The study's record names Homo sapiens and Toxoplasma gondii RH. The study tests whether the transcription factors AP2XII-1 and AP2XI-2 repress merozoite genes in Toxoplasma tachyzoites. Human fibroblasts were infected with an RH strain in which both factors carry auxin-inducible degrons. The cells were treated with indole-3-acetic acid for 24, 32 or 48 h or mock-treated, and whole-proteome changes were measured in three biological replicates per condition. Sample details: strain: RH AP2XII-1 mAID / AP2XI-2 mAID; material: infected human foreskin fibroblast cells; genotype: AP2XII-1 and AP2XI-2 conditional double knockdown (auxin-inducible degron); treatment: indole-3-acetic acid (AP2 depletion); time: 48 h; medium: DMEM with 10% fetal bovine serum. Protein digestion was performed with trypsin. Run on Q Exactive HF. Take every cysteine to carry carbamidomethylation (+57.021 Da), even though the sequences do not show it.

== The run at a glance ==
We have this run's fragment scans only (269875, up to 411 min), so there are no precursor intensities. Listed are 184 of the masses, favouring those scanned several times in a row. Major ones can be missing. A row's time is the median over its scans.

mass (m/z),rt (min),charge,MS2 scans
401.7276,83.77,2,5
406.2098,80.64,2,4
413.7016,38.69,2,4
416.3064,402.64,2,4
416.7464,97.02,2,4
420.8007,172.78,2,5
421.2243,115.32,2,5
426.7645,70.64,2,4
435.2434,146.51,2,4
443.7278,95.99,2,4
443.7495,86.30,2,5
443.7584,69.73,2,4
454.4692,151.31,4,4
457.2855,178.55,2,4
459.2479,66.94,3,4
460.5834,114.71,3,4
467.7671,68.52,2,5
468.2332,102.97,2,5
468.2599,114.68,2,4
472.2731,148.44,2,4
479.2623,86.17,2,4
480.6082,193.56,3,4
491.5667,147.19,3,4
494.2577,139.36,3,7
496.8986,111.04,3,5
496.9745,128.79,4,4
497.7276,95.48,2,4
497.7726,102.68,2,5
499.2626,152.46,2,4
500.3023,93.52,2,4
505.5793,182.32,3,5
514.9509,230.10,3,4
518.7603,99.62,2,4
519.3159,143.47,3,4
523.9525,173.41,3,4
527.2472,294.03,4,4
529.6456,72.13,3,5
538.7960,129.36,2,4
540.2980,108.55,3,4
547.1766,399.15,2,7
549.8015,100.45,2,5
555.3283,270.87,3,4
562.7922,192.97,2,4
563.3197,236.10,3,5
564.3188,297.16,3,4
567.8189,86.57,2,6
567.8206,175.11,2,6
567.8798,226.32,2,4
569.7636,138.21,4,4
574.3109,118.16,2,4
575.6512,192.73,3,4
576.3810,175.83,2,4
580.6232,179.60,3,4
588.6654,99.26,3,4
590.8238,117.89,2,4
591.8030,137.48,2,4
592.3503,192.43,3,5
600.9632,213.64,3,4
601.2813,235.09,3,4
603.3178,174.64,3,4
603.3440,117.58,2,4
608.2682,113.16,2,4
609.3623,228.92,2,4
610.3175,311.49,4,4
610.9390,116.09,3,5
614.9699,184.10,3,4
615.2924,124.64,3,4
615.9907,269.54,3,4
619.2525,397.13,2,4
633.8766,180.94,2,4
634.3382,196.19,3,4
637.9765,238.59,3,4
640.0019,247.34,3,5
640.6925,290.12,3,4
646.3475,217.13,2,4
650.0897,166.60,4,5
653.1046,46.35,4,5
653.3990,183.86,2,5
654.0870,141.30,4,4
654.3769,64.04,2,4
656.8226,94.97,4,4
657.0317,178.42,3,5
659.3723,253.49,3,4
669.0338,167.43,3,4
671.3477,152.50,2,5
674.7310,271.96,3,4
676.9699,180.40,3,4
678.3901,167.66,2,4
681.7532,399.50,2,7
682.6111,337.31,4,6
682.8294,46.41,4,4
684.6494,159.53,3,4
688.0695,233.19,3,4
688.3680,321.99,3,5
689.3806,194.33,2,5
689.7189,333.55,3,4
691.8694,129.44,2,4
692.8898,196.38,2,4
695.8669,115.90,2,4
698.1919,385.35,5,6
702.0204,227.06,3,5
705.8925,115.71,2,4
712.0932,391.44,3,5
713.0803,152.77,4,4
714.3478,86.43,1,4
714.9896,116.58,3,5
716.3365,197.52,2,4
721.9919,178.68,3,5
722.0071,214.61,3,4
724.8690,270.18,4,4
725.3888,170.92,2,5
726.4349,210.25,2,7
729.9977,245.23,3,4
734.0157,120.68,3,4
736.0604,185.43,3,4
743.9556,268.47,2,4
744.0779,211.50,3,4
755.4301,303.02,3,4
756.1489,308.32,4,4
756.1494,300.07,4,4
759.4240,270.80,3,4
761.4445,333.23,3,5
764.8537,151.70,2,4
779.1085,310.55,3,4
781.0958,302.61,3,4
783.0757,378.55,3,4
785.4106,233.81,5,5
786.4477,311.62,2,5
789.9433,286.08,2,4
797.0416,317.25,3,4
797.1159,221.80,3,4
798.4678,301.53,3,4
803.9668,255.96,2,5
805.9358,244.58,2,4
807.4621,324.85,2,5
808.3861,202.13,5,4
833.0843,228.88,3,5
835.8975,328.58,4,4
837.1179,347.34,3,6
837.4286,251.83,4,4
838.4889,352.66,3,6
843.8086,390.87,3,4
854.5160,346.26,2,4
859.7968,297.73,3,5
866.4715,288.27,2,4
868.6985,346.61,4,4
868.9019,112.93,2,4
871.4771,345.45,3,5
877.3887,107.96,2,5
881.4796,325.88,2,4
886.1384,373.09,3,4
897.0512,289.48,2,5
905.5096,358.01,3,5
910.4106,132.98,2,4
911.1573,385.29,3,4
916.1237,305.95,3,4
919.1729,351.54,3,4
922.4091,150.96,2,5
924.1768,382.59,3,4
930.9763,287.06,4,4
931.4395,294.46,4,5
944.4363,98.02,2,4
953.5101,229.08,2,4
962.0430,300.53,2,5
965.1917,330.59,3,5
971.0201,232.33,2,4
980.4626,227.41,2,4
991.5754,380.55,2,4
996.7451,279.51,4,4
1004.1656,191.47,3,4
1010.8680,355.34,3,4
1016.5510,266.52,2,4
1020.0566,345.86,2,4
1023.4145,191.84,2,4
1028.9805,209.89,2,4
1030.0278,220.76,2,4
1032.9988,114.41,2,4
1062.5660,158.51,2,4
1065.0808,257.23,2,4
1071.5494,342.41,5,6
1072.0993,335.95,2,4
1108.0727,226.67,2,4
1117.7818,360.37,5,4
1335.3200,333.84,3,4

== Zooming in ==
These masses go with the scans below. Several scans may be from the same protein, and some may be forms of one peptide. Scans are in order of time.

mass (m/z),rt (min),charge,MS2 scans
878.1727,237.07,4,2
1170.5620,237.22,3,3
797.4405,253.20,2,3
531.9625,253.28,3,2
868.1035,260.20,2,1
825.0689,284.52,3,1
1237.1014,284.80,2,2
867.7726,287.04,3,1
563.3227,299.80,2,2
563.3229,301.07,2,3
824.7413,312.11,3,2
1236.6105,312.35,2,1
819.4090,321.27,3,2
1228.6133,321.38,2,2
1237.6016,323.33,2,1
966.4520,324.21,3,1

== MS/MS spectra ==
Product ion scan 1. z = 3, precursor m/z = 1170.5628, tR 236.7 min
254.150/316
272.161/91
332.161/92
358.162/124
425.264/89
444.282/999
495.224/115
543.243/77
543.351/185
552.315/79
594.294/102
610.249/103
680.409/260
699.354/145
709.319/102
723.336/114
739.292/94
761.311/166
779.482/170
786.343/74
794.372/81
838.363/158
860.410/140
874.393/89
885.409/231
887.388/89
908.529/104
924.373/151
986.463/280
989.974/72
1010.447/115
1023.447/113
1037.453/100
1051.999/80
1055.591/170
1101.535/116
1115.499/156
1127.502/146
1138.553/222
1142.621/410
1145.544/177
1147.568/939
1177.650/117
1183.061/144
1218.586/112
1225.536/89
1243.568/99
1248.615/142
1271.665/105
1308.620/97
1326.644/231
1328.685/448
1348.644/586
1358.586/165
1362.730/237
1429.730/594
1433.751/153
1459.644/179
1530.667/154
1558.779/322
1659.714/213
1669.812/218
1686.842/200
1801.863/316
Leading candidate: GTLLGQEDPYAYVEATDQETGESFEVHVPLSK (99%)
Annotated peaks: 444.28 y4 | 543.35 y5 | 680.41 y6 | 779.48 y7 | 908.53 y8 | 1055.59 y9 | 1142.62 y10 | 1271.67 y11 | 1328.69 y12 | 1429.73 y13 | 1558.78 y14 | 1686.84 y15 | 1801.86 y16 | 1052.00 y19 2+ | 1101.54 y20 2+ | 1183.06 y21 2+ | 1218.59 y22 2+ | 1348.64 y24 2+ | 272.16 b3 | 1145.54 b11 | 1308.62 b12 | 1669.81 y15-NH3 | 254.15 b3-H2O | 552.32 b6-H2O | 332.16 int(PYA) | 495.22 int(PYAY) | 594.29 int(PYAYV) | 723.34 int(PYAYVE)

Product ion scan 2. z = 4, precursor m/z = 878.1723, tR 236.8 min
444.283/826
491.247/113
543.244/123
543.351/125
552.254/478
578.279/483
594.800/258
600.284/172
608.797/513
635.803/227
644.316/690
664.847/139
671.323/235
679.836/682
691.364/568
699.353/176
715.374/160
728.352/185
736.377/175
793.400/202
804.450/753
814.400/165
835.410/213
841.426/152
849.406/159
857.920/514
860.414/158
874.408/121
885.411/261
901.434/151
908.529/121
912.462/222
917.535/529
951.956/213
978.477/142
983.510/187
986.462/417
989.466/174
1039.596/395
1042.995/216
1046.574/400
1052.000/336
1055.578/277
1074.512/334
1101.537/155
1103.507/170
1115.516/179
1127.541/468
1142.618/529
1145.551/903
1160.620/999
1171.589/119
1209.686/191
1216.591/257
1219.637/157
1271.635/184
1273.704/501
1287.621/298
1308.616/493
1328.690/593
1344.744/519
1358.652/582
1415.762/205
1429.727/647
The same neutral mass as scan 1, in a different charge state and at about the same time. Shared peaks include scan 1's y5, y8, y9, y10, y12, y13, y19 2+ and y20 2+.
Leading candidate: GTLLGQEDPYAYVEATDQETGESFEVHVPLSK (90%)
Annotated peaks: 444.28 y4 | 543.35 y5 | 908.53 y8 | 1055.58 y9 | 1142.62 y10 | 1328.69 y12 | 664.85 y12 2+ | 1429.73 y13 | 715.37 y13 2+ | 901.43 y16 2+ | 951.96 y17 2+ | 1052.00 y19 2+ | 1101.54 y20 2+ | 814.40 b8 | 1074.51 b10 | 1145.55 b11 | 1308.62 b12 | 835.41 y15-NH3 2+ | 978.48 y18-H2O 2+ | 1043.00 y19-H2O 2+ | 1127.54 b11-H2O

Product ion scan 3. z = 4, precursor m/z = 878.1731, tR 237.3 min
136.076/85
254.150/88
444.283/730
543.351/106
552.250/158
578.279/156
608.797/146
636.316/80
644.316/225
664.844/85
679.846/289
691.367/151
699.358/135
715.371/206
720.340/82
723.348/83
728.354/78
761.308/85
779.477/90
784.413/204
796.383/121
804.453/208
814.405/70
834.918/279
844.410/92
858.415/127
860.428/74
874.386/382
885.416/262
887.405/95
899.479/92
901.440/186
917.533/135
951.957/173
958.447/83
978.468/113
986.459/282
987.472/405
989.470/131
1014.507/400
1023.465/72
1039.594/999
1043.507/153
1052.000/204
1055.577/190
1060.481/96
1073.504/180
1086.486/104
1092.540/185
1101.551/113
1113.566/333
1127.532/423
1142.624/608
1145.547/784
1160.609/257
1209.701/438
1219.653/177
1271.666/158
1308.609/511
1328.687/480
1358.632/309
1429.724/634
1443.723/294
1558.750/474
Same precursor as scan 2. The peaks in common include scan 2's y10, y12, y12 2+, y13, y13 2+, y16 2+, y17 2+ and y19 2+.
Leading candidate: GTLLGQEDPYAYVEATDQETGESFEVHVPLSK (99%)
Annotated peaks: 444.28 y4 | 543.35 y5 | 779.48 y7 | 1055.58 y9 | 1142.62 y10 | 1271.67 y11 | 1328.69 y12 | 664.84 y12 2+ | 1429.72 y13 | 715.37 y13 2+ | 1558.75 y14 | 901.44 y16 2+ | 951.96 y17 2+ | 987.47 y18 2+ | 1052.00 y19 2+ | 1023.47 y27 3+ | 699.36 b7 | 814.41 b8 | 1145.55 b11 | 1308.61 b12 | 834.92 y15-H2O 2+ | 978.47 y18-H2O 2+ | 1092.54 y20-H2O 2+ | 254.15 b3-H2O | 796.38 b8-H2O | 1127.53 b11-H2O | 136.08 imm. Y

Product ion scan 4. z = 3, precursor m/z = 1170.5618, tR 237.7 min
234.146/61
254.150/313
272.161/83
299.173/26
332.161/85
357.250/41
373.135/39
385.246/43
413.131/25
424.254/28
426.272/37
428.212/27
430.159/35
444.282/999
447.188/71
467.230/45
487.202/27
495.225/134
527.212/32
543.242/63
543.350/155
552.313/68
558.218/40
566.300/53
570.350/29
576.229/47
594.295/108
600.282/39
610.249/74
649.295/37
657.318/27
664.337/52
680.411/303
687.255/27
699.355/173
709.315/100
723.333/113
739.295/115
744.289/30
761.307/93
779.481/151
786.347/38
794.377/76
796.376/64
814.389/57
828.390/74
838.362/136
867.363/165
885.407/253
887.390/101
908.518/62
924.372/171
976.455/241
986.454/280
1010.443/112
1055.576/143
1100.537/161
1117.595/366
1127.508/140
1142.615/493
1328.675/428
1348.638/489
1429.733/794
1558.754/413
The same neutral mass as scan 3, in a different charge state and at about the same time. The peaks in common include that scan's y4, y5, y7, y9, y10, y12, y13 and y14.
Leading candidate: GTLLGQEDPYAYVEATDQETGESFEVHVPLSK (90%)
Annotated peaks: 234.15 y2 | 444.28 y4 | 543.35 y5 | 680.41 y6 | 779.48 y7 | 908.52 y8 | 1055.58 y9 | 1142.62 y10 | 1328.68 y12 | 1429.73 y13 | 1558.75 y14 | 1348.64 y24 2+ | 272.16 b3 | 385.25 b4 | 699.36 b7 | 814.39 b8 | 426.27 y4-H2O | 254.15 b3-H2O | 424.25 b5-H2O | 552.31 b6-H2O | 796.38 b8-H2O | 357.25 a4 | 299.17 int(LGQ) | 332.16 int(PYA) | 373.14 int(QED) | 428.21 int(LGQE) | 430.16 int(GQED) | 447.19 int(DPYA) | 495.23 int(PYAY) | 594.30 int(PYAYV) | 723.33 int(PYAYVE)

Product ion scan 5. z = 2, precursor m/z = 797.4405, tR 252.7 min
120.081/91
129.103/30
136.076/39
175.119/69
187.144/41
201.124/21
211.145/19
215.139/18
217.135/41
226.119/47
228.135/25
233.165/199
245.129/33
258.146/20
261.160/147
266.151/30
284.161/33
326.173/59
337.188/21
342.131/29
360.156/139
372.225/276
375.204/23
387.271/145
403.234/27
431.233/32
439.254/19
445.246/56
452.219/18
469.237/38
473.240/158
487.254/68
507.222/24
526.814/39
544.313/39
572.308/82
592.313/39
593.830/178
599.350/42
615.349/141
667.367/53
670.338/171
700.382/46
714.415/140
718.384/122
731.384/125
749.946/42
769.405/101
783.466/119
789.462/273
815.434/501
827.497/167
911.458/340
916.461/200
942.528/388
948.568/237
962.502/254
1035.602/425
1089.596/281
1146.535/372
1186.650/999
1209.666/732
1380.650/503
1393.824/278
Leading candidate: FIFPFDLVKDPQK (99%)
Annotated peaks: 372.23 y3 | 487.25 y4 | 615.35 y5 | 714.42 y6 | 827.50 y7 | 942.53 y8 | 1089.60 y9 | 1186.65 y10 | 593.83 y10 2+ | 667.37 y11 2+ | 261.16 b2 | 129.10 y1-H2O | 258.15 y2-NH3 | 469.24 y4-H2O | 233.17 a2 | 360.16 int(PFD) | 473.24 int(PFDL) | 507.22 int(FPFD) | 572.31 int(PFDLV) | 120.08 imm. F

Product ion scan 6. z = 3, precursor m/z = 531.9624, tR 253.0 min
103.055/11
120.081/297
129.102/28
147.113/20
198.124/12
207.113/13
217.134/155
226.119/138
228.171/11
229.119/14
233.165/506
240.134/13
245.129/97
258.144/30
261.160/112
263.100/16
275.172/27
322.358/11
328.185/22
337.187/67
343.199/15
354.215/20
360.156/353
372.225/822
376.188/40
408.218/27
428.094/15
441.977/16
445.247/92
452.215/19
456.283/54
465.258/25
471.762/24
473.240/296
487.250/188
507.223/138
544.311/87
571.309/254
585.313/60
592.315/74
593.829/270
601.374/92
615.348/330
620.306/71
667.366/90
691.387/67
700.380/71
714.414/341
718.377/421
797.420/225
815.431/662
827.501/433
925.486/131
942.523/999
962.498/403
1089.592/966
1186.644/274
The same neutral mass as scan 5, in a different charge state and at about the same time. Recurring here: scan 5's y5, y6, y7, y8, y9, y10, y10 2+ and y11 2+.
Leading candidate: FIFPFDLVKDPQK (99%)
Annotated peaks: 147.11 y1 | 275.17 y2 | 372.23 y3 | 487.25 y4 | 615.35 y5 | 714.41 y6 | 827.50 y7 | 942.52 y8 | 471.76 y8 2+ | 1089.59 y9 | 1186.64 y10 | 593.83 y10 2+ | 667.37 y11 2+ | 445.25 y11 3+ | 261.16 b2 | 129.10 y1-H2O | 258.14 y2-NH3 | 354.22 y3-H2O | 585.31 y10-NH3 2+ | 233.17 a2 | 198.12 int(PQ-CO) | 217.13 int(FP-CO) | 226.12 int(PQ) | 228.17 int(VK) | 229.12 int(DL) | 245.13 int(FP) | 263.10 int(FD) | 328.19 int(DLV) | 343.20 int(VKD) | 360.16 int(PFD) | 376.19 int(FDL) | 456.28 int(DLVK) | 473.24 int(PFDL) | 507.22 int(FPFD) | 120.08 imm. F

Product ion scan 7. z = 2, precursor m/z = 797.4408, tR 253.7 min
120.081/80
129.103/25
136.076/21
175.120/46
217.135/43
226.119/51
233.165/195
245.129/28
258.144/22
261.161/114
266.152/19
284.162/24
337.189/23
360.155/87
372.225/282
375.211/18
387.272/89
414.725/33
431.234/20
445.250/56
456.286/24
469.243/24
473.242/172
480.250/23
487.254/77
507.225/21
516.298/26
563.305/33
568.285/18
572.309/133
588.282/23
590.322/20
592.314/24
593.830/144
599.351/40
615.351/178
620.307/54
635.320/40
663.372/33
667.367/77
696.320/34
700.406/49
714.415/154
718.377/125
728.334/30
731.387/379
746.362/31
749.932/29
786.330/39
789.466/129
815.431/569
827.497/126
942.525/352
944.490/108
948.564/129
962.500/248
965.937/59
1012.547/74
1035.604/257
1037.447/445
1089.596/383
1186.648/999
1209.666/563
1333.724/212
The same precursor as scan 5. The peaks in common include that scan's y5, y6, y7, y8, y9, y10, y10 2+ and y11 2+.
Leading candidate: FIFPFDLVKDPQK (99%)
Annotated peaks: 372.23 y3 | 487.25 y4 | 615.35 y5 | 714.42 y6 | 827.50 y7 | 942.53 y8 | 1089.60 y9 | 1186.65 y10 | 593.83 y10 2+ | 1333.72 y11 | 667.37 y11 2+ | 261.16 b2 | 129.10 y1-H2O | 258.14 y2-NH3 | 469.24 y4-H2O | 233.17 a2 | 217.14 int(FP-CO) | 226.12 int(PQ) | 245.13 int(FP) | 360.16 int(PFD) | 456.29 int(DLVK) | 473.24 int(PFDL) | 507.23 int(FPFD) | 572.31 int(PFDLV) | 700.41 int(PFDLVK) | 120.08 imm. F

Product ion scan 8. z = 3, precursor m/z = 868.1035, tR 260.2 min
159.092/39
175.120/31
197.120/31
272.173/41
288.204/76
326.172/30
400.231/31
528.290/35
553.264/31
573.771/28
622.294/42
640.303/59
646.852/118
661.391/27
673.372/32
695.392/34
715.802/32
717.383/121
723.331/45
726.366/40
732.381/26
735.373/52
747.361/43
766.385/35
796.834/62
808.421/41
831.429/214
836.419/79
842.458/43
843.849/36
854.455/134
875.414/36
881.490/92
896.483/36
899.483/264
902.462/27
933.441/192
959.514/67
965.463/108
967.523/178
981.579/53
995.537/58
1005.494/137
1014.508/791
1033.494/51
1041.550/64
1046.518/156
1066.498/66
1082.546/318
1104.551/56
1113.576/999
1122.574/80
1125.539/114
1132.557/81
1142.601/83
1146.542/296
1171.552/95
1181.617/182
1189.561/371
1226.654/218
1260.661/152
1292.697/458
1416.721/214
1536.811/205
Leading candidate: KM[Oxidation]IQGVSDEGAGWIVN[Deamidated]GFFLYPR via the M+1 peak (60%)
Annotated peaks: 175.12 y1 | 272.17 y2 | 695.39 y5 | 842.46 y6 | 899.48 y7 | 1014.51 y8 | 1113.58 y9 | 1226.65 y10 | 673.37 b6 | 1189.56 b12 | 1005.49 y18-H2O 2+ | 1171.55 b12-H2O | 159.09 imm. W

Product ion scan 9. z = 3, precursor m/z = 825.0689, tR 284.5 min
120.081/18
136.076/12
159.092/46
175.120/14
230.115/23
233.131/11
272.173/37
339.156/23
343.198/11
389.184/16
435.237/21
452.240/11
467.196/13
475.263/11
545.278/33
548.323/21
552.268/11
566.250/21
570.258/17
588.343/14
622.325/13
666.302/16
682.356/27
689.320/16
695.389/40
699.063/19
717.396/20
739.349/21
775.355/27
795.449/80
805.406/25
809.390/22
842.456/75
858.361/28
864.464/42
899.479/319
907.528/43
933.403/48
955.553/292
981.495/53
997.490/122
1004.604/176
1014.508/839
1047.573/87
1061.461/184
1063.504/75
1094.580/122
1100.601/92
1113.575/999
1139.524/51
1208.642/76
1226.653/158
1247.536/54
Leading candidate: M[Oxidation]IQGVSDEGAGWIVN[Deamidated]GFFLYPR (99%)
Annotated peaks: 175.12 y1 | 272.17 y2 | 435.24 y3 | 548.32 y4 | 695.39 y5 | 842.46 y6 | 899.48 y7 | 1014.51 y8 | 1113.58 y9 | 1226.65 y10 | 389.18 b3 | 545.28 b5 | 933.40 b9 | 1061.46 b11 | 1247.54 b12 | 997.49 y8-NH3 | 858.36 b8-H2O | 233.13 a2 | 467.20 int(N[Deamidated]GFF) | 120.08 imm. F | 136.08 imm. Y | 159.09 imm. W

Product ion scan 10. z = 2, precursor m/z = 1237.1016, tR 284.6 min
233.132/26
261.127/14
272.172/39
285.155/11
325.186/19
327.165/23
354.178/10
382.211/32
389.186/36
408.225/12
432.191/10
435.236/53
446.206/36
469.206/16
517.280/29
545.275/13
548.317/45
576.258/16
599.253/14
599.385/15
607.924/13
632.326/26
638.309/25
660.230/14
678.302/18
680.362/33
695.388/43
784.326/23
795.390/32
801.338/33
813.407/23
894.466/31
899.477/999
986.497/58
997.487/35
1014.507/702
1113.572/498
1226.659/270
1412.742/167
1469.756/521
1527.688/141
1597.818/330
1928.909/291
Same neutral mass as scan 9, in a different charge state and at about the same time. The peaks in common include that scan's y2, y3, y4, y5, y7, y8, y9 and y10.
Leading candidate: M[Oxidation]IQGVSDEGAGWIVN[Deamidated]GFFLYPR (99%)
Annotated peaks: 272.17 y2 | 435.24 y3 | 548.32 y4 | 695.39 y5 | 899.48 y7 | 1014.51 y8 | 1113.57 y9 | 1226.66 y10 | 1412.74 y11 | 1469.76 y12 | 1597.82 y14 | 1928.91 y17 | 261.13 b2 | 389.19 b3 | 446.21 b4 | 545.28 b5 | 997.49 y8-NH3 | 325.19 b3-CH4SO | 382.21 b4-CH4SO | 233.13 a2 | 517.28 a5 | 285.16 int(QGV) | 408.23 int(FFL)

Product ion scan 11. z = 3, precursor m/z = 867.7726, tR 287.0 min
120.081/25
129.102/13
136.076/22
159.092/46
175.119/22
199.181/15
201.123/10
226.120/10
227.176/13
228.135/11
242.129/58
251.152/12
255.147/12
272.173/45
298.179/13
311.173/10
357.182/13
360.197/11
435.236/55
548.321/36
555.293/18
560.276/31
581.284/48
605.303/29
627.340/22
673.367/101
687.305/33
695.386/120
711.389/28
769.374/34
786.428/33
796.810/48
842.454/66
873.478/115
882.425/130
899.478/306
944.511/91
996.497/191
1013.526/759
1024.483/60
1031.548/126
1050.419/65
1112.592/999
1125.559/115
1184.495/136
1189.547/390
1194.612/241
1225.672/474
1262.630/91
Leading candidate: KM[Oxidation]IQGVSDEGAGWIVNGFFLYPR via the M+1 peak (99%)
Annotated peaks: 175.12 y1 | 272.17 y2 | 435.24 y3 | 548.32 y4 | 695.39 y5 | 842.45 y6 | 899.48 y7 | 1013.53 y8 | 1112.59 y9 | 1225.67 y10 | 673.37 b6 | 1189.55 b12 | 255.15 y2-NH3 | 996.50 y8-NH3 | 1125.56 b12-CH4SO | 120.08 imm. F | 136.08 imm. Y | 159.09 imm. W

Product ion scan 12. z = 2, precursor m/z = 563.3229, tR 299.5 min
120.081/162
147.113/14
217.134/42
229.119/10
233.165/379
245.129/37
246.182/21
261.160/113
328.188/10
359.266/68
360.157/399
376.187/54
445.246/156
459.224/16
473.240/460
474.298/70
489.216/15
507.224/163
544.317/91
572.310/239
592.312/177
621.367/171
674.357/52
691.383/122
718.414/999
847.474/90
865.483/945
Relative to scan 6, this peptide measures about 468.23 Da lighter. The peaks in common include scan 6's b2 and y1. Shifted by that mass: scan 6's y6 to 246.18 (y2 here), y7 to 359.27 (y3 here), y8 to 474.30 (y4 here), y9 to 621.37 (y5 here), y10 to 718.41 (y6 here).
Leading candidate: FIFPFDLVK (99%)
Annotated peaks: 147.11 y1 | 246.18 y2 | 359.27 y3 | 474.30 y4 | 621.37 y5 | 718.41 y6 | 865.48 y7 | 261.16 b2 | 847.47 y7-H2O | 233.17 a2 | 217.13 int(FP-CO) | 229.12 int(DL) | 245.13 int(FP) | 328.19 int(DLV) | 360.16 int(PFD) | 376.19 int(FDL) | 473.24 int(PFDL) | 507.22 int(FPFD) | 572.31 int(PFDLV) | 120.08 imm. F

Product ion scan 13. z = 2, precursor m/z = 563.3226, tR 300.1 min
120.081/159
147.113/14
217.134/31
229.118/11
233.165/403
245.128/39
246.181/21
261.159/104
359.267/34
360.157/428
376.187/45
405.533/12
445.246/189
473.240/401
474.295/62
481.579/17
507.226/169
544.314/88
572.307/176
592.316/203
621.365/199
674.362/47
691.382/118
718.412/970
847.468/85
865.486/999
Same precursor as scan 12. Recurring here: scan 12's b2, y1, y2, y3, y4, y5, y6 and y7.
Leading candidate: FIFPFDLVK (98%)
Annotated peaks: 147.11 y1 | 246.18 y2 | 359.27 y3 | 474.30 y4 | 621.37 y5 | 718.41 y6 | 865.49 y7 | 261.16 b2 | 847.47 y7-H2O | 233.17 a2 | 217.13 int(FP-CO) | 229.12 int(DL) | 245.13 int(FP) | 360.16 int(PFD) | 376.19 int(FDL) | 473.24 int(PFDL) | 507.23 int(FPFD) | 572.31 int(PFDLV) | 120.08 imm. F

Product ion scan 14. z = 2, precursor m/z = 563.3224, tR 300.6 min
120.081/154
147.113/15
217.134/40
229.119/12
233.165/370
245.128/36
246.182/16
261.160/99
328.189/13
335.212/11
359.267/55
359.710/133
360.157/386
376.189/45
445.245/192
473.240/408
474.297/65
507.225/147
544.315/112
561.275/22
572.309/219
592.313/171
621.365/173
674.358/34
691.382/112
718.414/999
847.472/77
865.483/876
The same precursor as scan 13. Shared peaks include that scan's b2, y1, y2, y3, y4, y5, y6 and y7.
Leading candidate: FIFPFDLVK (98%)
Annotated peaks: 147.11 y1 | 246.18 y2 | 359.27 y3 | 474.30 y4 | 621.37 y5 | 718.41 y6 | 359.71 y6 2+ | 865.48 y7 | 261.16 b2 | 847.47 y7-H2O | 233.17 a2 | 217.13 int(FP-CO) | 229.12 int(DL) | 245.13 int(FP) | 328.19 int(DLV) | 360.16 int(PFD) | 376.19 int(FDL) | 473.24 int(PFDL) | 507.23 int(FPFD) | 572.31 int(PFDLV) | 120.08 imm. F

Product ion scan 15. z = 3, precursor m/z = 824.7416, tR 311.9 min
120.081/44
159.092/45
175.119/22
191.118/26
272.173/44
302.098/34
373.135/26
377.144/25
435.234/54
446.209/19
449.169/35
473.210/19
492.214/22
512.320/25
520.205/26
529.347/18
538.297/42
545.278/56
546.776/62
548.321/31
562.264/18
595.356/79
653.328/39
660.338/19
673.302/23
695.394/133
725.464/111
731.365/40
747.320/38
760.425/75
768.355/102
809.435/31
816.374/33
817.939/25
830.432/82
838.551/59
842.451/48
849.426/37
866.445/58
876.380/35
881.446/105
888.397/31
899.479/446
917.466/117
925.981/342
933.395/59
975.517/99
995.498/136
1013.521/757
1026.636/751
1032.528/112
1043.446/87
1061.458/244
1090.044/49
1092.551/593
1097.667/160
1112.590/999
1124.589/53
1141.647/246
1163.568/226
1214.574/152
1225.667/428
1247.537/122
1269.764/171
Against scan 9, the neutral mass is about 0.98 Da lighter. Recurring here: that scan's b12, y1, y2, y3, y4, y5, y6 and y7. Shifted by that mass: that scan's y8 to 1013.52, y9 to 1112.59, y10 to 1225.67.
Leading candidate: M[Oxidation]IQGVSDEGAGWIVNGFFLYPR (99%)
Annotated peaks: 175.12 y1 | 272.17 y2 | 435.23 y3 | 548.32 y4 | 695.39 y5 | 842.45 y6 | 899.48 y7 | 1013.52 y8 | 1112.59 y9 | 1225.67 y10 | 446.21 b4 | 545.28 b5 | 876.38 b8 | 933.40 b9 | 1061.46 b11 | 1247.54 b12 | 1043.45 b11-H2O | 302.10 int(DEG) | 373.14 int(DEGA) | 120.08 imm. F | 159.09 imm. W

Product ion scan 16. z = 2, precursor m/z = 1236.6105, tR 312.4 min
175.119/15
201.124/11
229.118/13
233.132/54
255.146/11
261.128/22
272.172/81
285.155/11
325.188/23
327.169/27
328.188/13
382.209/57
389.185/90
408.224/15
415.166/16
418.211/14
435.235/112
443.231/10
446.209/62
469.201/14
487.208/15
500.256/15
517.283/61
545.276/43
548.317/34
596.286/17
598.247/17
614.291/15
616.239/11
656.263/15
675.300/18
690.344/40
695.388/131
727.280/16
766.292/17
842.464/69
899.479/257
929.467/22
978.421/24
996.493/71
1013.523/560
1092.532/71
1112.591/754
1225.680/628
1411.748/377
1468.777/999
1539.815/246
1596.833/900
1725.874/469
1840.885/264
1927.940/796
The same neutral mass as scan 15, in a different charge state and at about the same time. The peaks in common include that scan's y3, y4, y5, y6, y7, y8, y9 and y10.
Leading candidate: M[Oxidation]IQGVSDEGAGWIVNGFFLYPR (99%)
Annotated peaks: 175.12 y1 | 272.17 y2 | 435.24 y3 | 548.32 y4 | 695.39 y5 | 842.46 y6 | 899.48 y7 | 1013.52 y8 | 1112.59 y9 | 1225.68 y10 | 1411.75 y11 | 1468.78 y12 | 1539.82 y13 | 1596.83 y14 | 1725.87 y15 | 1927.94 y17 | 261.13 b2 | 389.19 b3 | 446.21 b4 | 545.28 b5 | 255.15 y2-NH3 | 418.21 y3-NH3 | 996.49 y8-NH3 | 325.19 b3-CH4SO | 382.21 b4-CH4SO | 614.29 b6-H2O | 233.13 a2 | 517.28 a5 | 285.16 int(QGV)

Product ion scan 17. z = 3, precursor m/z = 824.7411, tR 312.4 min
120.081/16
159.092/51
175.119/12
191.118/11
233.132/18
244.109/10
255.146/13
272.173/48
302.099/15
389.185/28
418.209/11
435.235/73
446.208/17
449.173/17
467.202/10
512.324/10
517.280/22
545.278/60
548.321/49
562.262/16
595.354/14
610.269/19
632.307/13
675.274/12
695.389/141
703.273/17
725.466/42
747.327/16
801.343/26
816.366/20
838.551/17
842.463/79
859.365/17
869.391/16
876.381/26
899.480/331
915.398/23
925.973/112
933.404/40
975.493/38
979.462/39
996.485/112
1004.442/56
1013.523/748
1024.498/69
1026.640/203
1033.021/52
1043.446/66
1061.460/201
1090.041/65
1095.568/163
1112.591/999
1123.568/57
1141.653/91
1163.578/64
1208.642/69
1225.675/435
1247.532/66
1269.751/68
The same precursor as scan 15. Recurring here: scan 15's y3, y4, y5, y6, y7, y8, y9 and y10.
Leading candidate: M[Oxidation]IQGVSDEGAGWIVNGFFLYPR (99%)
Annotated peaks: 175.12 y1 | 272.17 y2 | 435.24 y3 | 548.32 y4 | 695.39 y5 | 842.46 y6 | 899.48 y7 | 1013.52 y8 | 1112.59 y9 | 1225.68 y10 | 389.19 b3 | 446.21 b4 | 545.28 b5 | 632.31 b6 | 876.38 b8 | 933.40 b9 | 1004.44 b10 | 1061.46 b11 | 1247.53 b12 | 255.15 y2-NH3 | 418.21 y3-NH3 | 1095.57 y9-NH3 | 1208.64 y10-NH3 | 915.40 b9-H2O | 1043.45 b11-H2O | 233.13 a2 | 517.28 a5 | 244.11 int(GW) | 302.10 int(DEG) | 120.08 imm. F | 159.09 imm. W

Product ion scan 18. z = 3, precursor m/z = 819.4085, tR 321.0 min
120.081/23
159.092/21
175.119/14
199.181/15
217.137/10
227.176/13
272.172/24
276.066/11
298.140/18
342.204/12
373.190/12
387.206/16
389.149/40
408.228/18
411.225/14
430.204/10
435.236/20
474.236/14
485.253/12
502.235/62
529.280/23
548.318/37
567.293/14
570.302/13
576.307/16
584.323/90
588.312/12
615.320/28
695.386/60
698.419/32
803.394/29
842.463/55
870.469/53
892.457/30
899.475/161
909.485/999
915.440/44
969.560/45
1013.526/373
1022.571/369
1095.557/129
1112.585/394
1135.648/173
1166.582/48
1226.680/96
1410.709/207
Against scan 17, this peptide measures about 16.00 Da lighter. The peaks in common include that scan's y2, y3, y4, y5, y6, y7, y8 and y9. Moved by the same mass: scan 17's b3 to 373.19, b5 to 529.28.
Leading candidate: MIQGVSDEGAGWIVNGFFLYPR (99%)
Annotated peaks: 175.12 y1 | 272.17 y2 | 435.24 y3 | 548.32 y4 | 695.39 y5 | 842.46 y6 | 899.48 y7 | 1013.53 y8 | 1112.59 y9 | 373.19 b3 | 529.28 b5 | 1095.56 y9-NH3 | 217.14 a2 | 408.23 int(FFL) | 120.08 imm. F | 159.09 imm. W
Probably co-isolated: LLDCLLPLDVYFR, 2+, precursor 818.94. Ions: 227.18 b2 | 342.20 b3 | 485.25 y3 | 502.24 b4 | 615.32 b5 | 909.49 y7 | 1022.57 y8 | 1135.65 y9 | 1410.71 y11

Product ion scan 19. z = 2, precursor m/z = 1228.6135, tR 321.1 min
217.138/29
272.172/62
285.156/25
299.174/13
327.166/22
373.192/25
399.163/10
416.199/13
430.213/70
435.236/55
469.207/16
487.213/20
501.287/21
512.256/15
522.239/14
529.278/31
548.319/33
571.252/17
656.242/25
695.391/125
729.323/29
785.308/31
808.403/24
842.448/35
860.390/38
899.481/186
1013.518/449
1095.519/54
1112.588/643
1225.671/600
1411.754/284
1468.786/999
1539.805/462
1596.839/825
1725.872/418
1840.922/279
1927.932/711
Same neutral mass as scan 18, in a different charge state and at about the same time. Recurring here: that scan's y2, y3, y4, y5, y6, y7, y8 and y9.
Leading candidate: MIQGVSDEGAGWIVNGFFLYPR (99%)
Annotated peaks: 272.17 y2 | 435.24 y3 | 548.32 y4 | 695.39 y5 | 842.45 y6 | 899.48 y7 | 1013.52 y8 | 1112.59 y9 | 1225.67 y10 | 1411.75 y11 | 1468.79 y12 | 1539.81 y13 | 1596.84 y14 | 1725.87 y15 | 1840.92 y16 | 1927.93 y17 | 373.19 b3 | 430.21 b4 | 529.28 b5 | 860.39 b8 | 512.26 b5-NH3 | 217.14 a2 | 501.29 a5 | 285.16 int(QGV) | 299.17 int(IQG)

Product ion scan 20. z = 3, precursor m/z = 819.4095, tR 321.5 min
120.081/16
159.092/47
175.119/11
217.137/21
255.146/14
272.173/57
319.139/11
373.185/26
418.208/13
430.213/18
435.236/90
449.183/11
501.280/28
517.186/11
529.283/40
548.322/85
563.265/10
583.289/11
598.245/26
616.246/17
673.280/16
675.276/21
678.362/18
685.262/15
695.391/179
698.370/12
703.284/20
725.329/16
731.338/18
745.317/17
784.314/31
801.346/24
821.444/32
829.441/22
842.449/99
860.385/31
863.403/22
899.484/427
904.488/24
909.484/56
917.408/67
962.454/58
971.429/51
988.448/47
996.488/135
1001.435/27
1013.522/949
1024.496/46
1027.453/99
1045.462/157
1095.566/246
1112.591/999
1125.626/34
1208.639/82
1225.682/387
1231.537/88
The same precursor as scan 18. Shared peaks include scan 18's y2, y3, y4, y5, y6, y7, y8 and y9.
Leading candidate: MIQGVSDEGAGWIVNGFFLYPR (99%)
Annotated peaks: 175.12 y1 | 272.17 y2 | 435.24 y3 | 548.32 y4 | 695.39 y5 | 842.45 y6 | 899.48 y7 | 1013.52 y8 | 1112.59 y9 | 1225.68 y10 | 373.19 b3 | 430.21 b4 | 529.28 b5 | 731.34 b7 | 860.39 b8 | 917.41 b9 | 988.45 b10 | 1045.46 b11 | 1231.54 b12 | 255.15 y2-NH3 | 418.21 y3-NH3 | 678.36 y5-NH3 | 996.49 y8-NH3 | 1095.57 y9-NH3 | 1208.64 y10-NH3 | 971.43 b10-NH3 | 1027.45 b11-H2O | 217.14 a2 | 319.14 int(NGF) | 120.08 imm. F | 159.09 imm. W

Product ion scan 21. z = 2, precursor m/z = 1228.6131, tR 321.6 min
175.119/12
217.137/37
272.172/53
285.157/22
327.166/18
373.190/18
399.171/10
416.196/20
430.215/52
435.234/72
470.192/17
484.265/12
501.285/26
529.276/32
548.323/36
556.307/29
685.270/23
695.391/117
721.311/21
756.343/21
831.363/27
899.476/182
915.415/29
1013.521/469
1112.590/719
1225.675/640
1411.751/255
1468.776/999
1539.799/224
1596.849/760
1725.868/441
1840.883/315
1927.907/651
Same precursor as scan 19. The peaks in common include that scan's y10, y11, y12, y13, y14, y15, y16 and y17.
Leading candidate: MIQGVSDEGAGWIVNGFFLYPR (99%)
Annotated peaks: 175.12 y1 | 272.17 y2 | 435.23 y3 | 548.32 y4 | 695.39 y5 | 899.48 y7 | 1013.52 y8 | 1112.59 y9 | 1225.68 y10 | 1411.75 y11 | 1468.78 y12 | 1539.80 y13 | 1596.85 y14 | 1725.87 y15 | 1840.88 y16 | 1927.91 y17 | 373.19 b3 | 430.22 b4 | 529.28 b5 | 217.14 a2 | 501.29 a5 | 285.16 int(QGV)

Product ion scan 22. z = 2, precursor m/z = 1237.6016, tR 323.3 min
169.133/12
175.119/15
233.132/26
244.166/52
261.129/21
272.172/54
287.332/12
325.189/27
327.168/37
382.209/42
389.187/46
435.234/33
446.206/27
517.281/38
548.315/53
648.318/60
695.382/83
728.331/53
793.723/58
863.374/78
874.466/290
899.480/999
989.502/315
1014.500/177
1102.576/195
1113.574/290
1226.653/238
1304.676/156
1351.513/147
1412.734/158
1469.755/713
Leading candidate: M[Oxidation]IQGVSDEGAGWIVN[Deamidated]GFFLYPR via the M+1 peak (90%)
Annotated peaks: 175.12 y1 | 272.17 y2 | 435.23 y3 | 548.32 y4 | 695.38 y5 | 899.48 y7 | 1014.50 y8 | 1113.57 y9 | 1226.65 y10 | 1412.73 y11 | 1469.76 y12 | 261.13 b2 | 389.19 b3 | 446.21 b4 | 325.19 b3-CH4SO | 382.21 b4-CH4SO | 233.13 a2

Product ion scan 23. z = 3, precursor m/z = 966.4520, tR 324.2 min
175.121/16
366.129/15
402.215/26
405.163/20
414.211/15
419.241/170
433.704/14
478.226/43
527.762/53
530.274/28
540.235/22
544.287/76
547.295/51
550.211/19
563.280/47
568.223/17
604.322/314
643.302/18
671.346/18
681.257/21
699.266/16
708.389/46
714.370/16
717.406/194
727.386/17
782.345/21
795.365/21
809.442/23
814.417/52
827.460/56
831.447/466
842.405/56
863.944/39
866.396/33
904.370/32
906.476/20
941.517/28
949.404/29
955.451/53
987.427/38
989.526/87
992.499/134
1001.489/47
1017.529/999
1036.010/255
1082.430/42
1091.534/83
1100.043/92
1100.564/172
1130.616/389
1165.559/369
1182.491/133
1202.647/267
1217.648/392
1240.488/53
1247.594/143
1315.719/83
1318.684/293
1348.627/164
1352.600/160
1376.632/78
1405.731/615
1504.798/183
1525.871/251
Leading candidate: TTSDYMQSAADSLVSTSLWNIGQPFR plus a sodium ion in place of a proton (+21.982 Da), site not determined (90%)
Annotated peaks: 175.12 y1 | 419.24 y3 | 547.30 y4 | 604.32 y5 | 717.41 y6 | 831.45 y7 | 1017.53 y8 | 1130.62 y9 | 1217.65 y10 | 1318.68 y11 | 1405.73 y12 | 1504.80 y13 | 809.44 y14 2+ | 992.50 y18 2+ | 1036.01 y19 2+ | 1100.04 y20 2+ | 1165.56 y21 2+ | 405.16 b4 | 568.22 b5 | 699.27 b6 | 402.22 y3-NH3 | 530.27 y4-NH3 | 814.42 y7-NH3 | 1091.53 y20-NH3 2+ | 550.21 b5-H2O | 681.26 b6-H2O | 540.24 a5 | 366.13 int(SDY) | 414.21 int(LWN)

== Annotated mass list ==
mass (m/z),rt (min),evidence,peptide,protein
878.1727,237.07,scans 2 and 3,GTLLGQEDPYAYVEATDQETGESFEVHVPLSK,ROP8
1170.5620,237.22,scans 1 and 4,GTLLGQEDPYAYVEATDQETGESFEVHVPLSK,ROP8
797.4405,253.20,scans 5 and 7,FIFPFDLVKDPQK,ROP8
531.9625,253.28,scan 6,FIFPFDLVKDPQK,ROP8
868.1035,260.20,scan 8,KM[Oxidation]IQGVSDEGAGWIVN[Deamidated]GFFLYPR via the M+1 peak (uncertain),"ROP8, if the peptide is right"
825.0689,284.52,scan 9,M[Oxidation]IQGVSDEGAGWIVN[Deamidated]GFFLYPR,ROP8
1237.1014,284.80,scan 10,M[Oxidation]IQGVSDEGAGWIVN[Deamidated]GFFLYPR,ROP8
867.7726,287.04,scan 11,KM[Oxidation]IQGVSDEGAGWIVNGFFLYPR via the M+1 peak,ROP8
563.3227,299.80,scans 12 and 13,FIFPFDLVK,ROP8
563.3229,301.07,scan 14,FIFPFDLVK,ROP8
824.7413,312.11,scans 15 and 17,M[Oxidation]IQGVSDEGAGWIVNGFFLYPR,ROP8
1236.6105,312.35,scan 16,M[Oxidation]IQGVSDEGAGWIVNGFFLYPR,ROP8
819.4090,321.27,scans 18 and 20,MIQGVSDEGAGWIVNGFFLYPR,ROP8
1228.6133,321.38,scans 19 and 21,MIQGVSDEGAGWIVNGFFLYPR,ROP8
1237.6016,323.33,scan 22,M[Oxidation]IQGVSDEGAGWIVN[Deamidated]GFFLYPR via the M+1 peak,ROP8
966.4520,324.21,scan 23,TTSDYMQSAADSLVSTSLWNIGQPFR with a sodium ion in place of a proton (+21.982 Da); the site is not settled,ROP8

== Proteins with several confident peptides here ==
- Scans 1, 2, 3, 4, 5, 6, 7, 9, 10, 11, 12, 13, 14, 15, 16, 17, 18, 19, 20, 21, 22 and 23: 6 peptides of Rhoptry protein 8 (ROP8, A0A0B5KXC2, Toxoplasma gondii). These scans cover residues 229-254, 269-300, 336-348 and 350-372 of its 575 residues. Scan 8 may belong here too.